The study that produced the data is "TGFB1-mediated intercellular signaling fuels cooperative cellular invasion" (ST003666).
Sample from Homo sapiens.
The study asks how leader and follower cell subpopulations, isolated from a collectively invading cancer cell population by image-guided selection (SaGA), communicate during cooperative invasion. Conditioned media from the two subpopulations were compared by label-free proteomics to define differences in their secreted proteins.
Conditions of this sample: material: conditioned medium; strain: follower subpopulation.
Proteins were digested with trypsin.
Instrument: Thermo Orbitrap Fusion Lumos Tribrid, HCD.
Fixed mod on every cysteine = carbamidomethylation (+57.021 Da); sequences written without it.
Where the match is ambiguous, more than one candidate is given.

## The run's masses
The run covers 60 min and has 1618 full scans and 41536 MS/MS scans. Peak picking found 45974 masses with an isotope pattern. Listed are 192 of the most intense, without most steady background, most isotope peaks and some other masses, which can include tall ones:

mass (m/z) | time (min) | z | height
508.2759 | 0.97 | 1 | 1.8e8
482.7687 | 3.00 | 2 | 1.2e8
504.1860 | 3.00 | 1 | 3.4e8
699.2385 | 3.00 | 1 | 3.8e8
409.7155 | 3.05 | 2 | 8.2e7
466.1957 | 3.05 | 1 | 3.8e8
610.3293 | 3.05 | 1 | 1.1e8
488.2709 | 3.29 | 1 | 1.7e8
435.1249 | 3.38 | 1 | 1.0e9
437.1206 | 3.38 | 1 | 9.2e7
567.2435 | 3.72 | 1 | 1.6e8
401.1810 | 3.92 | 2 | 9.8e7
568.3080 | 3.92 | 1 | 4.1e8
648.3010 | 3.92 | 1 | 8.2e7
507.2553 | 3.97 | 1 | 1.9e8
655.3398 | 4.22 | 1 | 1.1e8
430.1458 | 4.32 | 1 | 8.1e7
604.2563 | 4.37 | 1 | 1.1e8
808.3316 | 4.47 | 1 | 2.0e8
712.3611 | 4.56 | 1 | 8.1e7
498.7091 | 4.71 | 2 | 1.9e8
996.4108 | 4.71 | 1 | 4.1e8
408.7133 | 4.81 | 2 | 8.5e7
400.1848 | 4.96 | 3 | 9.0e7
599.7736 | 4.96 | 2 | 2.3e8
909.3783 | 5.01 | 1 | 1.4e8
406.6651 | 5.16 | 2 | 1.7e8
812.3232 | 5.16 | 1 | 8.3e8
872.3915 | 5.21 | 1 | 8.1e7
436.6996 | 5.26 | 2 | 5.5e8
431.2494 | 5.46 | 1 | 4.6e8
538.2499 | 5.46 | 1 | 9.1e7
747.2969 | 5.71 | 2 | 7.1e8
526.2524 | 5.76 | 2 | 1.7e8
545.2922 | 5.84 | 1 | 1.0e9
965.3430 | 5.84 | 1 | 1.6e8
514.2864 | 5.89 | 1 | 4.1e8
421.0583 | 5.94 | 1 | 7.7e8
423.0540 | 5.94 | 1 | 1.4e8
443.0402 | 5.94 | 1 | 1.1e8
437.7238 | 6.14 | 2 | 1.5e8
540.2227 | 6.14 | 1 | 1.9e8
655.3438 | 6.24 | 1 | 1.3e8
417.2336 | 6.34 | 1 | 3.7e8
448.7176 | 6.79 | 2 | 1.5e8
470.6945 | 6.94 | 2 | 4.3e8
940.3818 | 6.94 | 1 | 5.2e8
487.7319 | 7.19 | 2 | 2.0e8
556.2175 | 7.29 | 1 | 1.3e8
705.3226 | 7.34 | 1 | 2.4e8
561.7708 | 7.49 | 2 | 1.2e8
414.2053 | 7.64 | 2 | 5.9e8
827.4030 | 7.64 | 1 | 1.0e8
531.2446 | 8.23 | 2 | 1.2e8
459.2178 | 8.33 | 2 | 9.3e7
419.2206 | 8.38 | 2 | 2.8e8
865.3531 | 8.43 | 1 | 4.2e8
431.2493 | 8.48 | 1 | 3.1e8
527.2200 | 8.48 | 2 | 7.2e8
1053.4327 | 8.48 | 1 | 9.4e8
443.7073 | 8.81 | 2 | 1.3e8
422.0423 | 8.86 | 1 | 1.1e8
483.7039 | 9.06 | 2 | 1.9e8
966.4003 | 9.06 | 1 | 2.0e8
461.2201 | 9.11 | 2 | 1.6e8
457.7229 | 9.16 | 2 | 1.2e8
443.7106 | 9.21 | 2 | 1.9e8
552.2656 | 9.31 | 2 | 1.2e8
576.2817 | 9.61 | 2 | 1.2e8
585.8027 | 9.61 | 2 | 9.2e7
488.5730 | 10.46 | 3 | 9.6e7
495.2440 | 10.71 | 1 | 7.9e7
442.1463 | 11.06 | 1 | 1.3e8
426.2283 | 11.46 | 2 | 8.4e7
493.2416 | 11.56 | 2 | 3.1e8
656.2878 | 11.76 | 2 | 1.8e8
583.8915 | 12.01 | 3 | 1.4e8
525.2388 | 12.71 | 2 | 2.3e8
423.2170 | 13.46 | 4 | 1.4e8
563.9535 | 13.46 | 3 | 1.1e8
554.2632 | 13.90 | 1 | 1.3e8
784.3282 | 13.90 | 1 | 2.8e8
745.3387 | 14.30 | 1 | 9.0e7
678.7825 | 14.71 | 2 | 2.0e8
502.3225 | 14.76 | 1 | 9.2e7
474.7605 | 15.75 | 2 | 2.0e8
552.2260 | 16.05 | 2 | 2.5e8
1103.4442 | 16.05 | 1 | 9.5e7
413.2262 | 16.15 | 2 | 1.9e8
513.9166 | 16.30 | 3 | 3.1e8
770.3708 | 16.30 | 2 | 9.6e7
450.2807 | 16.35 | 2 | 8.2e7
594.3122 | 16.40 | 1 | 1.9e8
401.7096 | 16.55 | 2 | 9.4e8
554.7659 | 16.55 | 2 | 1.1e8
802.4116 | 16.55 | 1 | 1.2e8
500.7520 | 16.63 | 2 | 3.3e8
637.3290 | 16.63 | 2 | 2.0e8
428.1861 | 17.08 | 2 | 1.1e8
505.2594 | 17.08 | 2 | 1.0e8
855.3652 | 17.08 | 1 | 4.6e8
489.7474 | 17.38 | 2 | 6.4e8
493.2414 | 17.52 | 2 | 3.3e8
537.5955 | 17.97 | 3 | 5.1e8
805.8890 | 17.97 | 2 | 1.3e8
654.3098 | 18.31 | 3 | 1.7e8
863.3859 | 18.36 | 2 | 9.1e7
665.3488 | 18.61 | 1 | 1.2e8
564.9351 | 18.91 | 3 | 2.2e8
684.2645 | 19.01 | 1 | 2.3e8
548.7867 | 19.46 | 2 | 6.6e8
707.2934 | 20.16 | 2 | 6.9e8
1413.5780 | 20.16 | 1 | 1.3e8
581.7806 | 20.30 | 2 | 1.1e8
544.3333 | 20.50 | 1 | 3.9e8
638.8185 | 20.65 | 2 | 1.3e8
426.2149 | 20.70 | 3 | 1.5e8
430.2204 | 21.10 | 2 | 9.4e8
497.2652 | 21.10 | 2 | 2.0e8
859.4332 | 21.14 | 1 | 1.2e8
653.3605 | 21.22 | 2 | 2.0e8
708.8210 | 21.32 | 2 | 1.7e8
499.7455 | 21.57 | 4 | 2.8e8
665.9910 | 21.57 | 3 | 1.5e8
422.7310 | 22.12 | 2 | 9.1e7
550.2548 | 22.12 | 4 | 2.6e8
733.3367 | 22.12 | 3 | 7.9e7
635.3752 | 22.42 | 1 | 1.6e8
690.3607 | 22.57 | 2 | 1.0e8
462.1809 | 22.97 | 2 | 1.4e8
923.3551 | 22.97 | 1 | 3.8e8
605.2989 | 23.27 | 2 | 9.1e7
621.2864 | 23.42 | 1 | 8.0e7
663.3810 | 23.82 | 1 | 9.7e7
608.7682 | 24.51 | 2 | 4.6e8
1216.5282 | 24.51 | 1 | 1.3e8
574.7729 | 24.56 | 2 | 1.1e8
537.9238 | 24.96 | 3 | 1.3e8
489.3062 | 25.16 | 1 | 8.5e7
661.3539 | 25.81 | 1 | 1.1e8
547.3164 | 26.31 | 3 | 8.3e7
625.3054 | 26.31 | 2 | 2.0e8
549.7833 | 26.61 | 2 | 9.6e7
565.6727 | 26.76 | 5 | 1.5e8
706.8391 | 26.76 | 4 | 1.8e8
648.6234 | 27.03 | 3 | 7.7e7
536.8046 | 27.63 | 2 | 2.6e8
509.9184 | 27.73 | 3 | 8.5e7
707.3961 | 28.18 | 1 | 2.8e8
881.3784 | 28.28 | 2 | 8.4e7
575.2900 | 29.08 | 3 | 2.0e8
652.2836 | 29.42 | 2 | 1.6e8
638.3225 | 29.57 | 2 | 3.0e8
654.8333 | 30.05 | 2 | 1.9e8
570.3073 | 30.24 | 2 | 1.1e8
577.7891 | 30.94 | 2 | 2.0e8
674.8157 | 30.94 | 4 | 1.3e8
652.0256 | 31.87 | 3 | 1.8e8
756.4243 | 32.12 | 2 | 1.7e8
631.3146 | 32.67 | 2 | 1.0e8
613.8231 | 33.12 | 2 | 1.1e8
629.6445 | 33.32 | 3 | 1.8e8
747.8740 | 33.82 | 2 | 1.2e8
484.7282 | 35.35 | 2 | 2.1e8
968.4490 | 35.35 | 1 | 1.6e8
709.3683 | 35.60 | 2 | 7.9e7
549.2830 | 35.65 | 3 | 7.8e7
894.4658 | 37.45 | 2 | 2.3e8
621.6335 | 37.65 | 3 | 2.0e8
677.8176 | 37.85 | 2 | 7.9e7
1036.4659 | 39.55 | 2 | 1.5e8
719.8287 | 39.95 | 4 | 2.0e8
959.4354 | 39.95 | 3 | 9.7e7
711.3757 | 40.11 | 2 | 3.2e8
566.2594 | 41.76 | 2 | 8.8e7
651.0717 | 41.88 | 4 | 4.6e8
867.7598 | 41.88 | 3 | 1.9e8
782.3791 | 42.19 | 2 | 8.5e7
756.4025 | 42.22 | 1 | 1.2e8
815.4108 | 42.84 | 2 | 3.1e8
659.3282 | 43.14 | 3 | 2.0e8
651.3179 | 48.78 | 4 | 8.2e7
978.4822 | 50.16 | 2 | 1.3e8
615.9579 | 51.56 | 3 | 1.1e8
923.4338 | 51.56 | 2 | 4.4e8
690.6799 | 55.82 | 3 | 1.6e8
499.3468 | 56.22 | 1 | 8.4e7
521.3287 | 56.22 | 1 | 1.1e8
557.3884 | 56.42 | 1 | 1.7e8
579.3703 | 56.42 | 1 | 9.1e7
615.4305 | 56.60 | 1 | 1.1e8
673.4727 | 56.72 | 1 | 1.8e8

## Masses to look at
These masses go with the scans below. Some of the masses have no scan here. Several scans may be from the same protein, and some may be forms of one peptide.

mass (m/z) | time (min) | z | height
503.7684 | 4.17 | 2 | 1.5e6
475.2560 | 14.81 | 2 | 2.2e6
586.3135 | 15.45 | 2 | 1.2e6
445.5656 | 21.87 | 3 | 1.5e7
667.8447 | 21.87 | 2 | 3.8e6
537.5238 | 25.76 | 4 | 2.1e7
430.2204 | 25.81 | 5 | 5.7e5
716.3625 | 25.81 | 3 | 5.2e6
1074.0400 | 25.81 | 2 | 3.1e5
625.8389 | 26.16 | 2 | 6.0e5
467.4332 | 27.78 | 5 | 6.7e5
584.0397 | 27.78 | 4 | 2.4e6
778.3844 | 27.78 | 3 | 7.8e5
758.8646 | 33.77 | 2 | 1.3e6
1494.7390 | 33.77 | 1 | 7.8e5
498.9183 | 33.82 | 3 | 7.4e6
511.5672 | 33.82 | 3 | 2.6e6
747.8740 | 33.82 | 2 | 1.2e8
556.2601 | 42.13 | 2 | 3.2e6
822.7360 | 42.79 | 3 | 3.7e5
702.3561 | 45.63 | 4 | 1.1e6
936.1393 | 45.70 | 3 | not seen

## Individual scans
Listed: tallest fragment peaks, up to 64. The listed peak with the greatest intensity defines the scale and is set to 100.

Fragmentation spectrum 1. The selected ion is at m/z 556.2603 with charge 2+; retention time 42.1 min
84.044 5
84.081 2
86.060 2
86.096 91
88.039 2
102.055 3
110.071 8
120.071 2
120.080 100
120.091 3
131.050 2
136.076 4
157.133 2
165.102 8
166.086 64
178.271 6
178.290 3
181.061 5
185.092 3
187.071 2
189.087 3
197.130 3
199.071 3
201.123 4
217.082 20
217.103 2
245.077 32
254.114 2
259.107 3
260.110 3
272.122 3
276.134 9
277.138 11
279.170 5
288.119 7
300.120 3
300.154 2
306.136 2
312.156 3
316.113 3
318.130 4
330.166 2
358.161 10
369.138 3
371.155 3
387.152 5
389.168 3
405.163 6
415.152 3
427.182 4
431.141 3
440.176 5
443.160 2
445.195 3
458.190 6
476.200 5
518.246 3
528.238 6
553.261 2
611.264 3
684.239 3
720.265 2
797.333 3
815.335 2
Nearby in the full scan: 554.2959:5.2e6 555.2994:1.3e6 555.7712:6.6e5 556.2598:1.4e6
Peak labels: 166.09 y1 +F | 279.17 y2 +I | 245.08 b2 +DE | 358.16 b3 +I | 445.20 b4 +S | 427.18 b4-H2O | 815.34 b8-H2O | 88.04 a1 | 217.08 a2 | 330.17 a3 | 187.07 internal DA | 189.09 internal ST | 201.12 internal IS | 288.12 internal TDA | 300.12 internal TTD-H2O | 300.15 internal DAI | 318.13 internal TTD | 389.17 internal TTDA | 405.16 internal STTD | 84.04 imm(E-H2O) | 86.10 imm(L/I) | 102.06 imm(E) | 120.08 imm(F)
Peptide: DEISTTDAIF, 0.98

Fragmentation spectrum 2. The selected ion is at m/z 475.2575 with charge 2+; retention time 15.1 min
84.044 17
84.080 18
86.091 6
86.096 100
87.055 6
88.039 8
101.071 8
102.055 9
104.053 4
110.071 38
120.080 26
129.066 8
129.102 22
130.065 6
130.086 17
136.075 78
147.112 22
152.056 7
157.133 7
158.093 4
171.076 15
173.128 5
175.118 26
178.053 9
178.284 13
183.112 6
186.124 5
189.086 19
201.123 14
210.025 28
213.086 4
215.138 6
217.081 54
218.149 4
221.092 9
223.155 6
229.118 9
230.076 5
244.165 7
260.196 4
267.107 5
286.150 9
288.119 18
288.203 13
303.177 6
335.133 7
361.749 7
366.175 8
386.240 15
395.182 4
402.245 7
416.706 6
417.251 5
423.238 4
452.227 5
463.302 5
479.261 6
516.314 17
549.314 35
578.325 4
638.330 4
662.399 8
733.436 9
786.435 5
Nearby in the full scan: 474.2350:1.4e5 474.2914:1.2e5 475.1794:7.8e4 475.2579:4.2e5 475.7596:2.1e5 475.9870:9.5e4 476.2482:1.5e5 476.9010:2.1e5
Peak labels: 175.12 y1 +R | 303.18 y2 +Q | 402.25 y3 +V | 549.31 y4 +F | 662.40 y5 +I | 733.44 y6 +A | 217.08 b2 +TD | 288.12 b3 +A | 158.09 y1-NH3 | 286.15 y2-NH3 | 189.09 a2 | 84.04 imm(Q-NH3) | 86.10 imm(L/I) | 88.04 imm(D) | 101.07 imm(Q) | 120.08 imm(F)
Peptide: TDAIFVQR, 0.99

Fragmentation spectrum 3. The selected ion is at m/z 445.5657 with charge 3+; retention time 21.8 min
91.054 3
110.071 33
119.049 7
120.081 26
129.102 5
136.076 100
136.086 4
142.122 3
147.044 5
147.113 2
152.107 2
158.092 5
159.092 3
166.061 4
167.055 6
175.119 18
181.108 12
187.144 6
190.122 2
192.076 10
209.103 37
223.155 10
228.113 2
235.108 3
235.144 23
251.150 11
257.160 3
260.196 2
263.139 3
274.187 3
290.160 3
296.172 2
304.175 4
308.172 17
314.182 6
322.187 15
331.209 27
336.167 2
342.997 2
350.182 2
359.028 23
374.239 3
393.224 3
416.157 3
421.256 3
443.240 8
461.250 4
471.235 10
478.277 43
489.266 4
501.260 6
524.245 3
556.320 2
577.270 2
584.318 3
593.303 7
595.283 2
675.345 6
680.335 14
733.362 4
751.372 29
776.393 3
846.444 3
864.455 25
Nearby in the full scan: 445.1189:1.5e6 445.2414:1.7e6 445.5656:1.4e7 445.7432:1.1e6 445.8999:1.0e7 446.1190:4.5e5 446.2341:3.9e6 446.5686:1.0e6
Peak labels: 175.12 y1 +R | 274.19 y2 +V | 331.21 y3 +G | 478.28 y4 +F | 593.30 y5 +D | 680.34 y6 +S | 751.37 y7 +A | 864.46 y8 +L | 501.26 y9++ +H | 263.14 b2 +YV | 471.24 b4 +AH | 584.32 b5 +L | 158.09 y1-NH3 | 257.16 y2-NH3 | 314.18 y3-NH3 | 461.25 y4-NH3 | 733.36 y7-H2O | 846.44 y8-H2O | 235.14 a2 | 443.24 a4 | 556.32 a5 | 181.11 internal AH-CO | 209.10 internal AH | 223.16 internal HL-CO | 251.15 internal HL | 308.17 internal VAH | 322.19 internal AHL | 393.22 internal AHLA | 421.26 internal VAHL | 110.07 imm(H) | 120.08 imm(F) | 136.08 imm(Y)
Peptide: YVAHLASDFGVR, 0.99

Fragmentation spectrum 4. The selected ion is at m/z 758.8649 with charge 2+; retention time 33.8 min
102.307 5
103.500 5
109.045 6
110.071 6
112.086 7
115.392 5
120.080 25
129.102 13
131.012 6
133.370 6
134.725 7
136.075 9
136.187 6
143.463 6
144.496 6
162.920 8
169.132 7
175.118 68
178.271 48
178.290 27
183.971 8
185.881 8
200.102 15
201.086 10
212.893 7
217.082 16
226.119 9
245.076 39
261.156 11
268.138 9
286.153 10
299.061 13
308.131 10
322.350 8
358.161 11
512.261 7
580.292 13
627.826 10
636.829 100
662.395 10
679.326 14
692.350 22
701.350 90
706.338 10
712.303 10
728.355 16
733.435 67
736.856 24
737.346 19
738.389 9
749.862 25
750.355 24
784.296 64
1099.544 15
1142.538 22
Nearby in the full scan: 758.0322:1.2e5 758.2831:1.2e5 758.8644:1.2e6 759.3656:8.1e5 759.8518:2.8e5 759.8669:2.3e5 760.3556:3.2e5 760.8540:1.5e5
Against scan 2, this peptide measures about 567.21 Da heavier. Shared peaks include scan 2's y1, y5 and y6. Moved by the same mass: scan 2's b2 to 784.30 (b7 here).
Peak labels: 175.12 y1 +R | 662.40 y5 | 733.44 y6 +A | 580.29 y10++ | 636.83 y11++ +I | 701.35 y12++ +E | 245.08 b2 +DE | 358.16 b3 +I | 784.30 b7 | 286.15 y2-NH3 | 1142.54 y10-NH3 | 627.83 y11-H2O++ | 692.35 y12-H2O++ | 217.08 a2 | 749.86 precursor-H2O++ | 750.36 precursor-NH3++ | 112.09 imm(R-NH3) | 120.08 imm(F)
Peptide: DEISTTDAIFVQR and a sodium ion in place of a proton (+21.982 Da), position not fixed by the fragments, 0.90

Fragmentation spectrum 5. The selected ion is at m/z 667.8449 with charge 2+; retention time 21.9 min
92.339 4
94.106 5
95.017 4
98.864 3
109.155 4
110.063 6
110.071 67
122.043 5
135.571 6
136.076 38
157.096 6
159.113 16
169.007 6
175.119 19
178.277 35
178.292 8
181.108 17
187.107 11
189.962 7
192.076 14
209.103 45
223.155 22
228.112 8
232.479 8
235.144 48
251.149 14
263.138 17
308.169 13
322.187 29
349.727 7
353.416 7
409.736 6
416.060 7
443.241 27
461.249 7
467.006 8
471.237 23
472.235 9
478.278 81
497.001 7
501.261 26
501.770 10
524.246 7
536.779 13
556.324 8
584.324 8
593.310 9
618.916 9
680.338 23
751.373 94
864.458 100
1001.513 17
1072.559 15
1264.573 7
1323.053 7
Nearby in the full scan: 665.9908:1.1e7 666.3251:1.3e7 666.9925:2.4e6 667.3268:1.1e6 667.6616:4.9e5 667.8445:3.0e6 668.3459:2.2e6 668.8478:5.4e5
Same neutral mass as scan 3, at another charge and at about the same time. The peaks in common include scan 3's b5, y1, y4, y5, y6, y7, y8 and y9++.
Peak labels: 175.12 y1 +R | 478.28 y4 +FGV | 593.31 y5 +D | 680.34 y6 +S | 751.37 y7 +A | 864.46 y8 +L | 1001.51 y9 +H | 501.26 y9++ | 1072.56 y10 +A | 536.78 y10++ | 263.14 b2 +YV | 471.24 b4 +AH | 584.32 b5 +L | 461.25 y4-NH3 | 235.14 a2 | 443.24 a4 | 556.32 a5 | 157.10 internal GV | 181.11 internal AH-CO | 209.10 internal AH | 223.16 internal HL-CO | 251.15 internal HL | 322.19 internal AHL | 110.07 imm(H) | 136.08 imm(Y)
Peptide: YVAHLASDFGVR, 0.99

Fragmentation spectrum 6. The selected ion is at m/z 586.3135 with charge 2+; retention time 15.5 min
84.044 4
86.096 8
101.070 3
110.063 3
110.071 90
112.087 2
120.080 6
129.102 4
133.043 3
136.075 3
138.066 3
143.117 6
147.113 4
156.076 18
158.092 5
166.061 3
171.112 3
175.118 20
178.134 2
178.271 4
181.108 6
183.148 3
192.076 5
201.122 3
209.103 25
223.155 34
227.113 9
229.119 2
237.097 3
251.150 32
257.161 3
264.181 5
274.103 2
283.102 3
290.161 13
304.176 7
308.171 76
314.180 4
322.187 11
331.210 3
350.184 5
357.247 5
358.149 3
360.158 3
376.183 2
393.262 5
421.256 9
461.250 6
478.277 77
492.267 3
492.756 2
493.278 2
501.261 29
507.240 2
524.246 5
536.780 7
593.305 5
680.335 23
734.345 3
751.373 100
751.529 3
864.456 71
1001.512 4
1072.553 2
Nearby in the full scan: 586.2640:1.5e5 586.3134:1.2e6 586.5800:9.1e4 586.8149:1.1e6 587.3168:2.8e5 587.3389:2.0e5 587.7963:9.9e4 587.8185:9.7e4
Against scan 5, this peptide measures about 163.06 Da lighter. Recurring here: that scan's y5, y6, y7, y8, y9, y9++, y10 and y10++. Shifted by that mass: that scan's b4 to 308.17 (b3 here), b5 to 421.26 (b4 here).
Peak labels: 175.12 y1 +R | 331.21 y3 +GV | 478.28 y4 +F | 593.31 y5 +D | 680.34 y6 +S | 751.37 y7 +A | 864.46 y8 +L | 1001.51 y9 +H | 501.26 y9++ | 1072.55 y10 +A | 536.78 y10++ | 171.11 b2 +VA | 308.17 b3 +H | 421.26 b4 +L | 158.09 y1-NH3 | 257.16 y2-NH3 | 314.18 y3-NH3 | 461.25 y4-NH3 | 734.35 y7-NH3 | 143.12 a2 | 393.26 a4 | 181.11 internal AH-CO | 209.10 internal AH | 223.16 internal HL-CO | 251.15 internal HL | 274.10 internal ASD | 322.19 internal AHL | 86.10 imm(L/I) | 110.07 imm(H) | 112.09 imm(R-NH3) | 120.08 imm(F)
Peptide: VAHLASDFGVR, 0.99

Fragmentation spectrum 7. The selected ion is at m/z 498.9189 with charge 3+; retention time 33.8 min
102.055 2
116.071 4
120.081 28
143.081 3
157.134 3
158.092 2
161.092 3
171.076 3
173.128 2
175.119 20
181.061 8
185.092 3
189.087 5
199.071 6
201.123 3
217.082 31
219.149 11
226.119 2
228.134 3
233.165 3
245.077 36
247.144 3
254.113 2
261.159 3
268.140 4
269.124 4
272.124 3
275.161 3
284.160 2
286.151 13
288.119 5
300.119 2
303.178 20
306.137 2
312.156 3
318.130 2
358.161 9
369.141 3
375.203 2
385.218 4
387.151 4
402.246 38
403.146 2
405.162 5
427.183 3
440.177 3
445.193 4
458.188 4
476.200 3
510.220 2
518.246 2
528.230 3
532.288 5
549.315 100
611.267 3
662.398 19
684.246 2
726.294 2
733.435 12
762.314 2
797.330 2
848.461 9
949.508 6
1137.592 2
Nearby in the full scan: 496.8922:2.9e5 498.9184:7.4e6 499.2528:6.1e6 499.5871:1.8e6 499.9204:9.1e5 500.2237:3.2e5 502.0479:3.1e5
Compared with scan 4, the neutral mass is about 21.98 Da lighter. Recurring here: scan 4's b2, b3, y1, y5 and y6. Moved by the same mass: scan 4's b7 to 762.31.
Peak labels: 175.12 y1 +R | 303.18 y2 +Q | 402.25 y3 +V | 549.32 y4 +F | 275.16 y4++ | 662.40 y5 +I | 733.44 y6 +A | 848.46 y7 +D | 949.51 y8 +T | 1137.59 y10 +ST | 245.08 b2 +DE | 358.16 b3 +I | 445.19 b4 +S | 762.31 b7 +TTD | 158.09 y1-NH3 | 286.15 y2-NH3 | 385.22 y3-NH3 | 532.29 y4-NH3 | 427.18 b4-H2O | 528.23 b5-H2O | 217.08 a2 | 161.09 internal ST-CO | 171.08 internal ST-H2O | 173.13 internal IS-CO | 189.09 internal ST | 201.12 internal IS | 219.15 internal FV-CO | 228.13 internal VQ | 233.17 internal IF-CO | 247.14 internal FV | 261.16 internal IF | 288.12 internal TDA | 300.12 internal TTD-H2O | 318.13 internal TTD | 375.20 internal FVQ | 405.16 internal STTD | 102.06 imm(E) | 120.08 imm(F)
Peptide: DEISTTDAIFVQR, 0.99

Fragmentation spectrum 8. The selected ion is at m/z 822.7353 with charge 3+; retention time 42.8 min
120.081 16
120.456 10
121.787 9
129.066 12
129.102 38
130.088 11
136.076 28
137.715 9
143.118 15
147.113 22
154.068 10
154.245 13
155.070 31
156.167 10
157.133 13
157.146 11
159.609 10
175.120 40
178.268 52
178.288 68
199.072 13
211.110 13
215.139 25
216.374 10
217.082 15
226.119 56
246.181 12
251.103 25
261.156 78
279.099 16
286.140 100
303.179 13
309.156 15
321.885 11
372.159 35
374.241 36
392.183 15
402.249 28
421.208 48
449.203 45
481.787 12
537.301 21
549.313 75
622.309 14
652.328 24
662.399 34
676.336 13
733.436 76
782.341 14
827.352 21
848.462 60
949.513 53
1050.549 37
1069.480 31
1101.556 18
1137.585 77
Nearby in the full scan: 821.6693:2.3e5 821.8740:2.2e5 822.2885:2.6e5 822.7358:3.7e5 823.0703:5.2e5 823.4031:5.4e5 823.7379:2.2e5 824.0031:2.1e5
Compared with scan 7, the neutral mass is about 971.45 Da heavier. Recurring here: that scan's y2, y3, y4, y5, y6, y7, y8 and y10.
Peak labels: 175.12 y1 +R | 303.18 y2 +Q | 402.25 y3 +V | 549.31 y4 +F | 662.40 y5 +I | 733.44 y6 +A | 848.46 y7 +D | 949.51 y8 +T | 1050.55 y9 +T | 1137.59 y10 +S | 372.16 b3-H2O | 827.35 b7-NH3 | 1069.48 b9-H2O | 215.14 a2 | 120.08 imm(F)
Peptide: ELM[+15.9949]GPWNKDEISTTDAIFVQR, 0.99

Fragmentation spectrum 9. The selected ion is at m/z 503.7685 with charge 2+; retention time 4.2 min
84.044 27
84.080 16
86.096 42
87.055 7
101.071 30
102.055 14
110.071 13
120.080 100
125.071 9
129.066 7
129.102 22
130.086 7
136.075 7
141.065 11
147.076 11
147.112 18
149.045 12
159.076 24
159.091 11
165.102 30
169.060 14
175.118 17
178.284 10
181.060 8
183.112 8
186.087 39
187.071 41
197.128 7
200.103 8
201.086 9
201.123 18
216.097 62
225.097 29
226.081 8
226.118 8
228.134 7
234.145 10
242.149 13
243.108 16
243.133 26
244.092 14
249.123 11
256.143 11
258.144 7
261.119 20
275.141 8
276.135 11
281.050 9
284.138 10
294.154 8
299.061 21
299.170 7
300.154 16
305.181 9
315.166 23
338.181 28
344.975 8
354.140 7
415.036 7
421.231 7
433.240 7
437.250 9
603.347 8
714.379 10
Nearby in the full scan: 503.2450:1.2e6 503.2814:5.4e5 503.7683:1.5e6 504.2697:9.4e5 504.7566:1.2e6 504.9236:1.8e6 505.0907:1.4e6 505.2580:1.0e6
Peak labels: 147.11 y1 +K | 234.15 y2 +S | 305.18 y3 +A | 433.24 y4 +Q | 603.35 y6 +VA | 276.14 b2 +FQ | 129.10 y1-H2O | 130.09 y1-NH3 | 714.38 y7-NH3 | 421.23 y8-H2O++ | 84.04 imm(Q-NH3) | 84.08 imm(K-NH3) | 101.07 imm(Q) | 120.08 imm(F)
Peptide: FQQVAQASK, 0.90

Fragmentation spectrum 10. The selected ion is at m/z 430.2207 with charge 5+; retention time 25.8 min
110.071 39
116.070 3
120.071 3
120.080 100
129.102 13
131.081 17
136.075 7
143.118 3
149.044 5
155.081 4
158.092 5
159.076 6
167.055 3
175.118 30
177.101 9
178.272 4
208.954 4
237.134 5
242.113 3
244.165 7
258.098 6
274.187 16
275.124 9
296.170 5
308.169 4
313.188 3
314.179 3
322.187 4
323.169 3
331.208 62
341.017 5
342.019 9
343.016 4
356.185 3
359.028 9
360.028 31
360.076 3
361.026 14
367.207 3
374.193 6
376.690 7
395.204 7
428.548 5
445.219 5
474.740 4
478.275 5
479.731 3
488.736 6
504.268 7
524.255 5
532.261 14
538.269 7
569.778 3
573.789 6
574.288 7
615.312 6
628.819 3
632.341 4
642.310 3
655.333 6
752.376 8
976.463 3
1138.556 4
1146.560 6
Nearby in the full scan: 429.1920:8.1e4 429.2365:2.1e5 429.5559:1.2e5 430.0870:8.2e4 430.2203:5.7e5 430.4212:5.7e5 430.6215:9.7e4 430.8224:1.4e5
Compared with scan 3, the neutral mass is about 812.39 Da heavier. The peaks in common include that scan's y1, y2, y3 and y4.
Peak labels: 175.12 y1 +R | 274.19 y2 +V | 331.21 y3 +G | 478.28 y4 +F | 159.08 b2 +SA | 395.20 b4 +VH | 532.26 b5 +H | 976.46 b9 | 488.74 b9++ | 538.27 b10++ +V | 1146.56 b11 +A | 573.79 b11++ | 642.31 b12++ +H | 428.55 b12+++ | 158.09 y1-NH3 | 314.18 y3-NH3 | 479.73 b9-H2O++ | 131.08 a2 | 367.21 a4 | 504.27 a5 | 237.13 internal VH | 275.12 internal HH | 308.17 internal AVH | 322.19 internal AHL | 374.19 internal VHH | 615.31 internal PPSYVA | 110.07 imm(H) | 120.08 imm(F) | 136.08 imm(Y) | 574.29 b11++ isotope
Peptide: SAVHHPPSYVAHLASDFGVR, 0.99

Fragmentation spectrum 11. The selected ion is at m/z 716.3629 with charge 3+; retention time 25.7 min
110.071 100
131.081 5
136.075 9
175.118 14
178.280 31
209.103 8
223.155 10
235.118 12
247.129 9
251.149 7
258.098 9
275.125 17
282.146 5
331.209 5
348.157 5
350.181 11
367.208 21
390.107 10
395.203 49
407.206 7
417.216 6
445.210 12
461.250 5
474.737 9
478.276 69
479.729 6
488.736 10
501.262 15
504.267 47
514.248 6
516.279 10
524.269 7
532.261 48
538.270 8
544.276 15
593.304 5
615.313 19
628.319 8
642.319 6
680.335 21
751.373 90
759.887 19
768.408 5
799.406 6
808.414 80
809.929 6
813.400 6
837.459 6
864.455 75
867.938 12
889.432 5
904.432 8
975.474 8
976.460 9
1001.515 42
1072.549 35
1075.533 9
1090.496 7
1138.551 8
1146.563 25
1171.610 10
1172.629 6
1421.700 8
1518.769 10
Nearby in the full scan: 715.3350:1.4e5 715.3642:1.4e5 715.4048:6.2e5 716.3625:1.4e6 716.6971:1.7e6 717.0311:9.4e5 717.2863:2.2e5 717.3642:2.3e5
Same neutral mass as scan 10, in a different charge state and at about the same time. Recurring here: that scan's b9, b9++, b10++, b11, b12++, y1, y3 and y4.
Peak labels: 175.12 y1 +R | 331.21 y3 +GV | 478.28 y4 +F | 593.30 y5 +D | 680.34 y6 +S | 751.37 y7 +A | 864.46 y8 +L | 1001.52 y9 +H | 501.26 y9++ | 1072.55 y10 +A | 1171.61 y11 +V | 1518.77 y14 +PSY | 759.89 y14++ | 808.41 y15++ +P | 395.20 b4 | 532.26 b5 +H | 813.40 b8 +PPS | 407.21 b8++ | 976.46 b9 +Y | 488.74 b9++ | 1075.53 b10 +V | 538.27 b10++ | 1146.56 b11 +A | 642.32 b12++ +H | 461.25 y4-NH3 | 799.41 y15-H2O++ | 867.94 y16-H2O++ | 514.25 b5-H2O | 479.73 b9-H2O++ | 131.08 a2 | 367.21 a4 | 504.27 a5 | 209.10 internal AH | 223.16 internal HL-CO | 235.12 internal HP | 247.13 internal HH-CO | 251.15 internal HL | 275.13 internal HH | 282.15 internal PPS | 348.16 internal PSY | 445.21 internal PPSY | 544.28 internal PPSYV | 615.31 internal PPSYVA | 110.07 imm(H) | 136.08 imm(Y)
Peptide: SAVHHPPSYVAHLASDFGVR, 0.99

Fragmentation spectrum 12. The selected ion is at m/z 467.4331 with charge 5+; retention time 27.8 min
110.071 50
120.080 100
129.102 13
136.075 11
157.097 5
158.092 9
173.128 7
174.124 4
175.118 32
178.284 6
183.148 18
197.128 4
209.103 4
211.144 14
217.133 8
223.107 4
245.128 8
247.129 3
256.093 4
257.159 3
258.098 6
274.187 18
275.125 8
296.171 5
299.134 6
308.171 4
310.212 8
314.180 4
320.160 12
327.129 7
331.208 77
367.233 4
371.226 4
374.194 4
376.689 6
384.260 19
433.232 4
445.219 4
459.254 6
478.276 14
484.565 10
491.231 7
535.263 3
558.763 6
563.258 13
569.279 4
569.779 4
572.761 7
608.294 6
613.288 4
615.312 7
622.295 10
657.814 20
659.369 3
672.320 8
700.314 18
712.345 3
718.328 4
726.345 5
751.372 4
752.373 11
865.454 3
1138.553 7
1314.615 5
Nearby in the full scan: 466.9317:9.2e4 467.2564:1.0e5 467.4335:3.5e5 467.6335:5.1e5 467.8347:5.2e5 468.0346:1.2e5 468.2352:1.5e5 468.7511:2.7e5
Against scan 10, this peptide measures about 186.06 Da heavier. Recurring here: scan 10's y1, y2, y3 and y4. Moved by the same mass: scan 10's b5 to 718.33 (b7 here).
Peak labels: 175.12 y1 +R | 274.19 y2 +V | 331.21 y3 +G | 478.28 y4 +F | 751.37 y7 +ASD | 718.33 b7 | 158.09 y1-NH3 | 257.16 y2-NH3 | 314.18 y3-NH3 | 256.09 b3-H2O | 327.13 b4-H2O | 563.26 b6-H2O | 700.31 b7-H2O | 491.23 b10-H2O++ | 572.76 b11-H2O++ | 622.30 b12-H2O++ | 1314.62 b13-H2O | 657.81 b13-H2O++ | 726.35 b14-H2O++ | 129.10 internal GV-CO | 157.10 internal GV | 209.10 internal AH | 247.13 internal HH-CO | 275.13 internal HH | 308.17 internal AVH | 374.19 internal VHH | 615.31 internal PPSYVA | 110.07 imm(H) | 120.08 imm(F) | 136.08 imm(Y)
Peptide: EGSAVHHPPSYVAHLASDFGVR, 0.90

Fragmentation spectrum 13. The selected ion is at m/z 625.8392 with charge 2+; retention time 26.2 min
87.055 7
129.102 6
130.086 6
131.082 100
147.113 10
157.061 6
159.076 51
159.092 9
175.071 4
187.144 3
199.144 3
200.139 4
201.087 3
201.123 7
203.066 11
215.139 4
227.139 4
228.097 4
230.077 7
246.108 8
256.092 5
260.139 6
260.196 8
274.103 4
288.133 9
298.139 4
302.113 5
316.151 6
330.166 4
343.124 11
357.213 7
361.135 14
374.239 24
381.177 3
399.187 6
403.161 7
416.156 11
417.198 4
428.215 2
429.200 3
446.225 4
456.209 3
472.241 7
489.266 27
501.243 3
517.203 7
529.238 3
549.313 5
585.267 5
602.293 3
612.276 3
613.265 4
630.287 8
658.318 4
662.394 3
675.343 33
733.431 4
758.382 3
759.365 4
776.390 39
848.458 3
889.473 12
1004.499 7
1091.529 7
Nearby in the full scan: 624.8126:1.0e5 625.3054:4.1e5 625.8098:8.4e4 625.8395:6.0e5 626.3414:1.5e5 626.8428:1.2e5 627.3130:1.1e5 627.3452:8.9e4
Against scan 7, the neutral mass is about 244.07 Da lighter. Shared peaks include that scan's y4, y5, y6 and y7. Shifted by that mass: scan 7's b4 to 201.12 (b2 here).
Peak labels: 549.31 y4 | 662.39 y5 +I | 733.43 y6 +A | 848.46 y7 +D | 201.12 b2 +IS
Peptide: ISTTDAIFVQR, 0.75

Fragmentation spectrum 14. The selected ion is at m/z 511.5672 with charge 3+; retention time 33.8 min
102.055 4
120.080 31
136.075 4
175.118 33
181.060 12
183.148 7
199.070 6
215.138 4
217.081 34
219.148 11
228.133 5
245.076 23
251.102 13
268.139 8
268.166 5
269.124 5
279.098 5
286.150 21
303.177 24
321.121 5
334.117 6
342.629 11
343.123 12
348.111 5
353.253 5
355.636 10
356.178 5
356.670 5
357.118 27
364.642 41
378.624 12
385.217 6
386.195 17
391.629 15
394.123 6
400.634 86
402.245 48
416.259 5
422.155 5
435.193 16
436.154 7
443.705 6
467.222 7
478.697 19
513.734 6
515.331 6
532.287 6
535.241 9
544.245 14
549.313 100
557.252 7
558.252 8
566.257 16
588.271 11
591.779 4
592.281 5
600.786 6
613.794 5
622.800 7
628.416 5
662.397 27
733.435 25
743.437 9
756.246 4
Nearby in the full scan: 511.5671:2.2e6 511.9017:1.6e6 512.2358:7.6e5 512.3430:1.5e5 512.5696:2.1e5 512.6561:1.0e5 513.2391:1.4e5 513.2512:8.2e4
Against scan 7, this peptide measures about 37.94 Da heavier. The peaks in common include scan 7's b2, y1, y2, y3, y4, y5 and y6.
Peak labels: 175.12 y1 +R | 303.18 y2 +Q | 402.25 y3 +V | 549.31 y4 +F | 662.40 y5 +I | 733.44 y6 +A | 443.71 y7++ +D[+37.9469] | 588.27 y10++ +STT | 245.08 b2 +DE | 286.15 y2-NH3 | 385.22 y3-NH3 | 532.29 y4-NH3 | 435.19 y7-NH3++ | 217.08 a2 | 228.13 internal VQ | 102.06 imm(E) | 120.08 imm(F)
Peptide: DEISTTDAIFVQR, carrying a calcium ion in place of two protons (+37.947 Da) at an undetermined site, 0.90

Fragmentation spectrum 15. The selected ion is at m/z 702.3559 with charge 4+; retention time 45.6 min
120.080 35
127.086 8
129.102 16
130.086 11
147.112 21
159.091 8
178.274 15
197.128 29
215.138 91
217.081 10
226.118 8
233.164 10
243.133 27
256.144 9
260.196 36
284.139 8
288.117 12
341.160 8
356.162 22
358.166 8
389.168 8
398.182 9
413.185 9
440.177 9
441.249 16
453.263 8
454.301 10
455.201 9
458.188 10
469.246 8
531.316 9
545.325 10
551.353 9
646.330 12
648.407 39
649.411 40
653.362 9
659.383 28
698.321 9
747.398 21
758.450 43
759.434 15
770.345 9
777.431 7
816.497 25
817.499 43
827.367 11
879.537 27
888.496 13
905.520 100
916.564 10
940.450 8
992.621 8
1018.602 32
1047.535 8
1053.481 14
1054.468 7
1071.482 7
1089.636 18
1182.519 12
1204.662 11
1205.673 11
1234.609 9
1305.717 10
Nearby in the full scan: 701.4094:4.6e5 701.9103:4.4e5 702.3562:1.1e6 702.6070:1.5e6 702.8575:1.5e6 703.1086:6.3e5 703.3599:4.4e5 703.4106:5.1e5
Peak labels: 147.11 y1 +K | 260.20 y2 +L | 659.38 y5 +QRD | 758.45 y6 +V | 905.52 y7 +F | 453.26 y7++ | 1018.60 y8 +I | 1089.64 y9 +A | 545.33 y9++ | 1204.66 y10 +D | 1305.72 y11 +T | 653.36 y11++ | 747.40 y13++ +ST | 243.13 b2 +EL | 1071.48 b9 | 129.10 y1-H2O | 130.09 y1-NH3 | 888.50 y7-NH3 | 356.16 b3-H2O | 413.19 b4-H2O | 1053.48 b9-H2O | 1054.47 b9-NH3 | 1182.52 b10-H2O | 215.14 a2 | 217.08 internal TD | 256.14 internal PW-CO | 284.14 internal PW | 288.12 internal TDA | 341.16 internal GPW | 389.17 internal TTDA | 398.18 internal PWN | 455.20 internal GPWN | 770.35 internal PWNKDE | 120.08 imm(F) | 159.09 imm(W) | 1205.67 y10 isotope
Peptide: ELMGPWNKDEISTTDAIFVQRDLK, 0.99
Probable second peptide in the scan: EPFLVPAPPPPLK [z=2] - 454.30 y4 | 551.35 y5 | 648.41 y6 | 816.50 y8

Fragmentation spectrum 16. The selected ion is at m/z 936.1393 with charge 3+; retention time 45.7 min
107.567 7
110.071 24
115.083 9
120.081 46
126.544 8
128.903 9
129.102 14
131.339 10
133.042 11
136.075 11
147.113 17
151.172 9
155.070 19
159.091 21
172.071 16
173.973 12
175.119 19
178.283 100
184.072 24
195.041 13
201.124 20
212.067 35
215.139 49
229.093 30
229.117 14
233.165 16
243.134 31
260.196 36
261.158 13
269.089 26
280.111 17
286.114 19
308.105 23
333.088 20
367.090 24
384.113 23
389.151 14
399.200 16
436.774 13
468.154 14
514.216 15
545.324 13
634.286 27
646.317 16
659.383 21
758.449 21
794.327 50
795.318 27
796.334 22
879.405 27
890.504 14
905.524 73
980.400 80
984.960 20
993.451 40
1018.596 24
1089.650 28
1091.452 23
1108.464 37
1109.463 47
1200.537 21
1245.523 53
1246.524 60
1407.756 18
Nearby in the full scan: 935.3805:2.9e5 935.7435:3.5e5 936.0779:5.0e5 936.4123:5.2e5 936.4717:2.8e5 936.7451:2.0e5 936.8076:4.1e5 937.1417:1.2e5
Same neutral mass as scan 15, in a different charge state and at about the same time. The peaks in common include that scan's y1, y2, y5, y6, y7, y8, y9 and y9++.
Peak labels: 147.11 y1 +K | 260.20 y2 +L | 659.38 y5 +QRD | 758.45 y6 +V | 905.52 y7 +F | 1018.60 y8 +I | 1089.65 y9 +A | 545.32 y9++ | 243.13 b2 +EL | 1200.54 b10 | 129.10 y1-H2O | 215.14 a2 | 120.08 imm(F) | 159.09 imm(W)
Peptide: ELMGPWNKDEISTTDAIFVQRDLK, 0.90

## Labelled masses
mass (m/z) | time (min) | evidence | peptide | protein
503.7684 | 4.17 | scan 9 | FQQVAQASK | SERPINE1
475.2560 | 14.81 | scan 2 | TDAIFVQR | SERPINE1
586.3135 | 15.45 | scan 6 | VAHLASDFGVR | SERPINE1
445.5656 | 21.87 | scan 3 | YVAHLASDFGVR | SERPINE1
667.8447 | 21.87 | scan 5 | YVAHLASDFGVR | SERPINE1
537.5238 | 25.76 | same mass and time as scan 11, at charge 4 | SAVHHPPSYVAHLASDFGVR | SERPINE1
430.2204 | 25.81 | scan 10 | SAVHHPPSYVAHLASDFGVR | SERPINE1
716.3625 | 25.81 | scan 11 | SAVHHPPSYVAHLASDFGVR | SERPINE1
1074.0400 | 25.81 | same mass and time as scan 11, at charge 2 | SAVHHPPSYVAHLASDFGVR | SERPINE1
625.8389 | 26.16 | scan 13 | ISTTDAIFVQR (uncertain) | SERPINE1, if the peptide is right
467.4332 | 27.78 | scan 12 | EGSAVHHPPSYVAHLASDFGVR | SERPINE1
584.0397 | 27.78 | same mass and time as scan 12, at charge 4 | EGSAVHHPPSYVAHLASDFGVR | SERPINE1
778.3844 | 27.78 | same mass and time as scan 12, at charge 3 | EGSAVHHPPSYVAHLASDFGVR | SERPINE1
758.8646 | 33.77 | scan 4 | DEISTTDAIFVQR and a sodium ion in place of a proton (+21.982 Da), position not fixed by the fragments | SERPINE1
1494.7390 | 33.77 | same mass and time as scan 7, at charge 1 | DEISTTDAIFVQR | SERPINE1
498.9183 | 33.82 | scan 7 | DEISTTDAIFVQR | SERPINE1
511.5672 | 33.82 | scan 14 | DEISTTDAIFVQR + a calcium ion in place of two protons (+37.947 Da) (site open) | SERPINE1
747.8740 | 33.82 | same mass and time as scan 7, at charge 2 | DEISTTDAIFVQR | SERPINE1
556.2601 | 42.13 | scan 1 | DEISTTDAIF | SERPINE1
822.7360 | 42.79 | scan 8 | ELM[+15.9949]GPWNKDEISTTDAIFVQR | SERPINE1
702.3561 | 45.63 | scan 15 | ELMGPWNKDEISTTDAIFVQRDLK | SERPINE1
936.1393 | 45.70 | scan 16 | ELMGPWNKDEISTTDAIFVQRDLK | SERPINE1

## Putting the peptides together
- Scans 1, 2, 3, 4, 5, 6, 7, 8, 9, 10, 11, 12, 14, 15 and 16: 10 peptides of Plasminogen activator inhibitor 1 (SERPINE1, P05121). These scans cover residues 20-41, 43-51 and 104-127 of its 402 residues. Scan 13 may belong here too.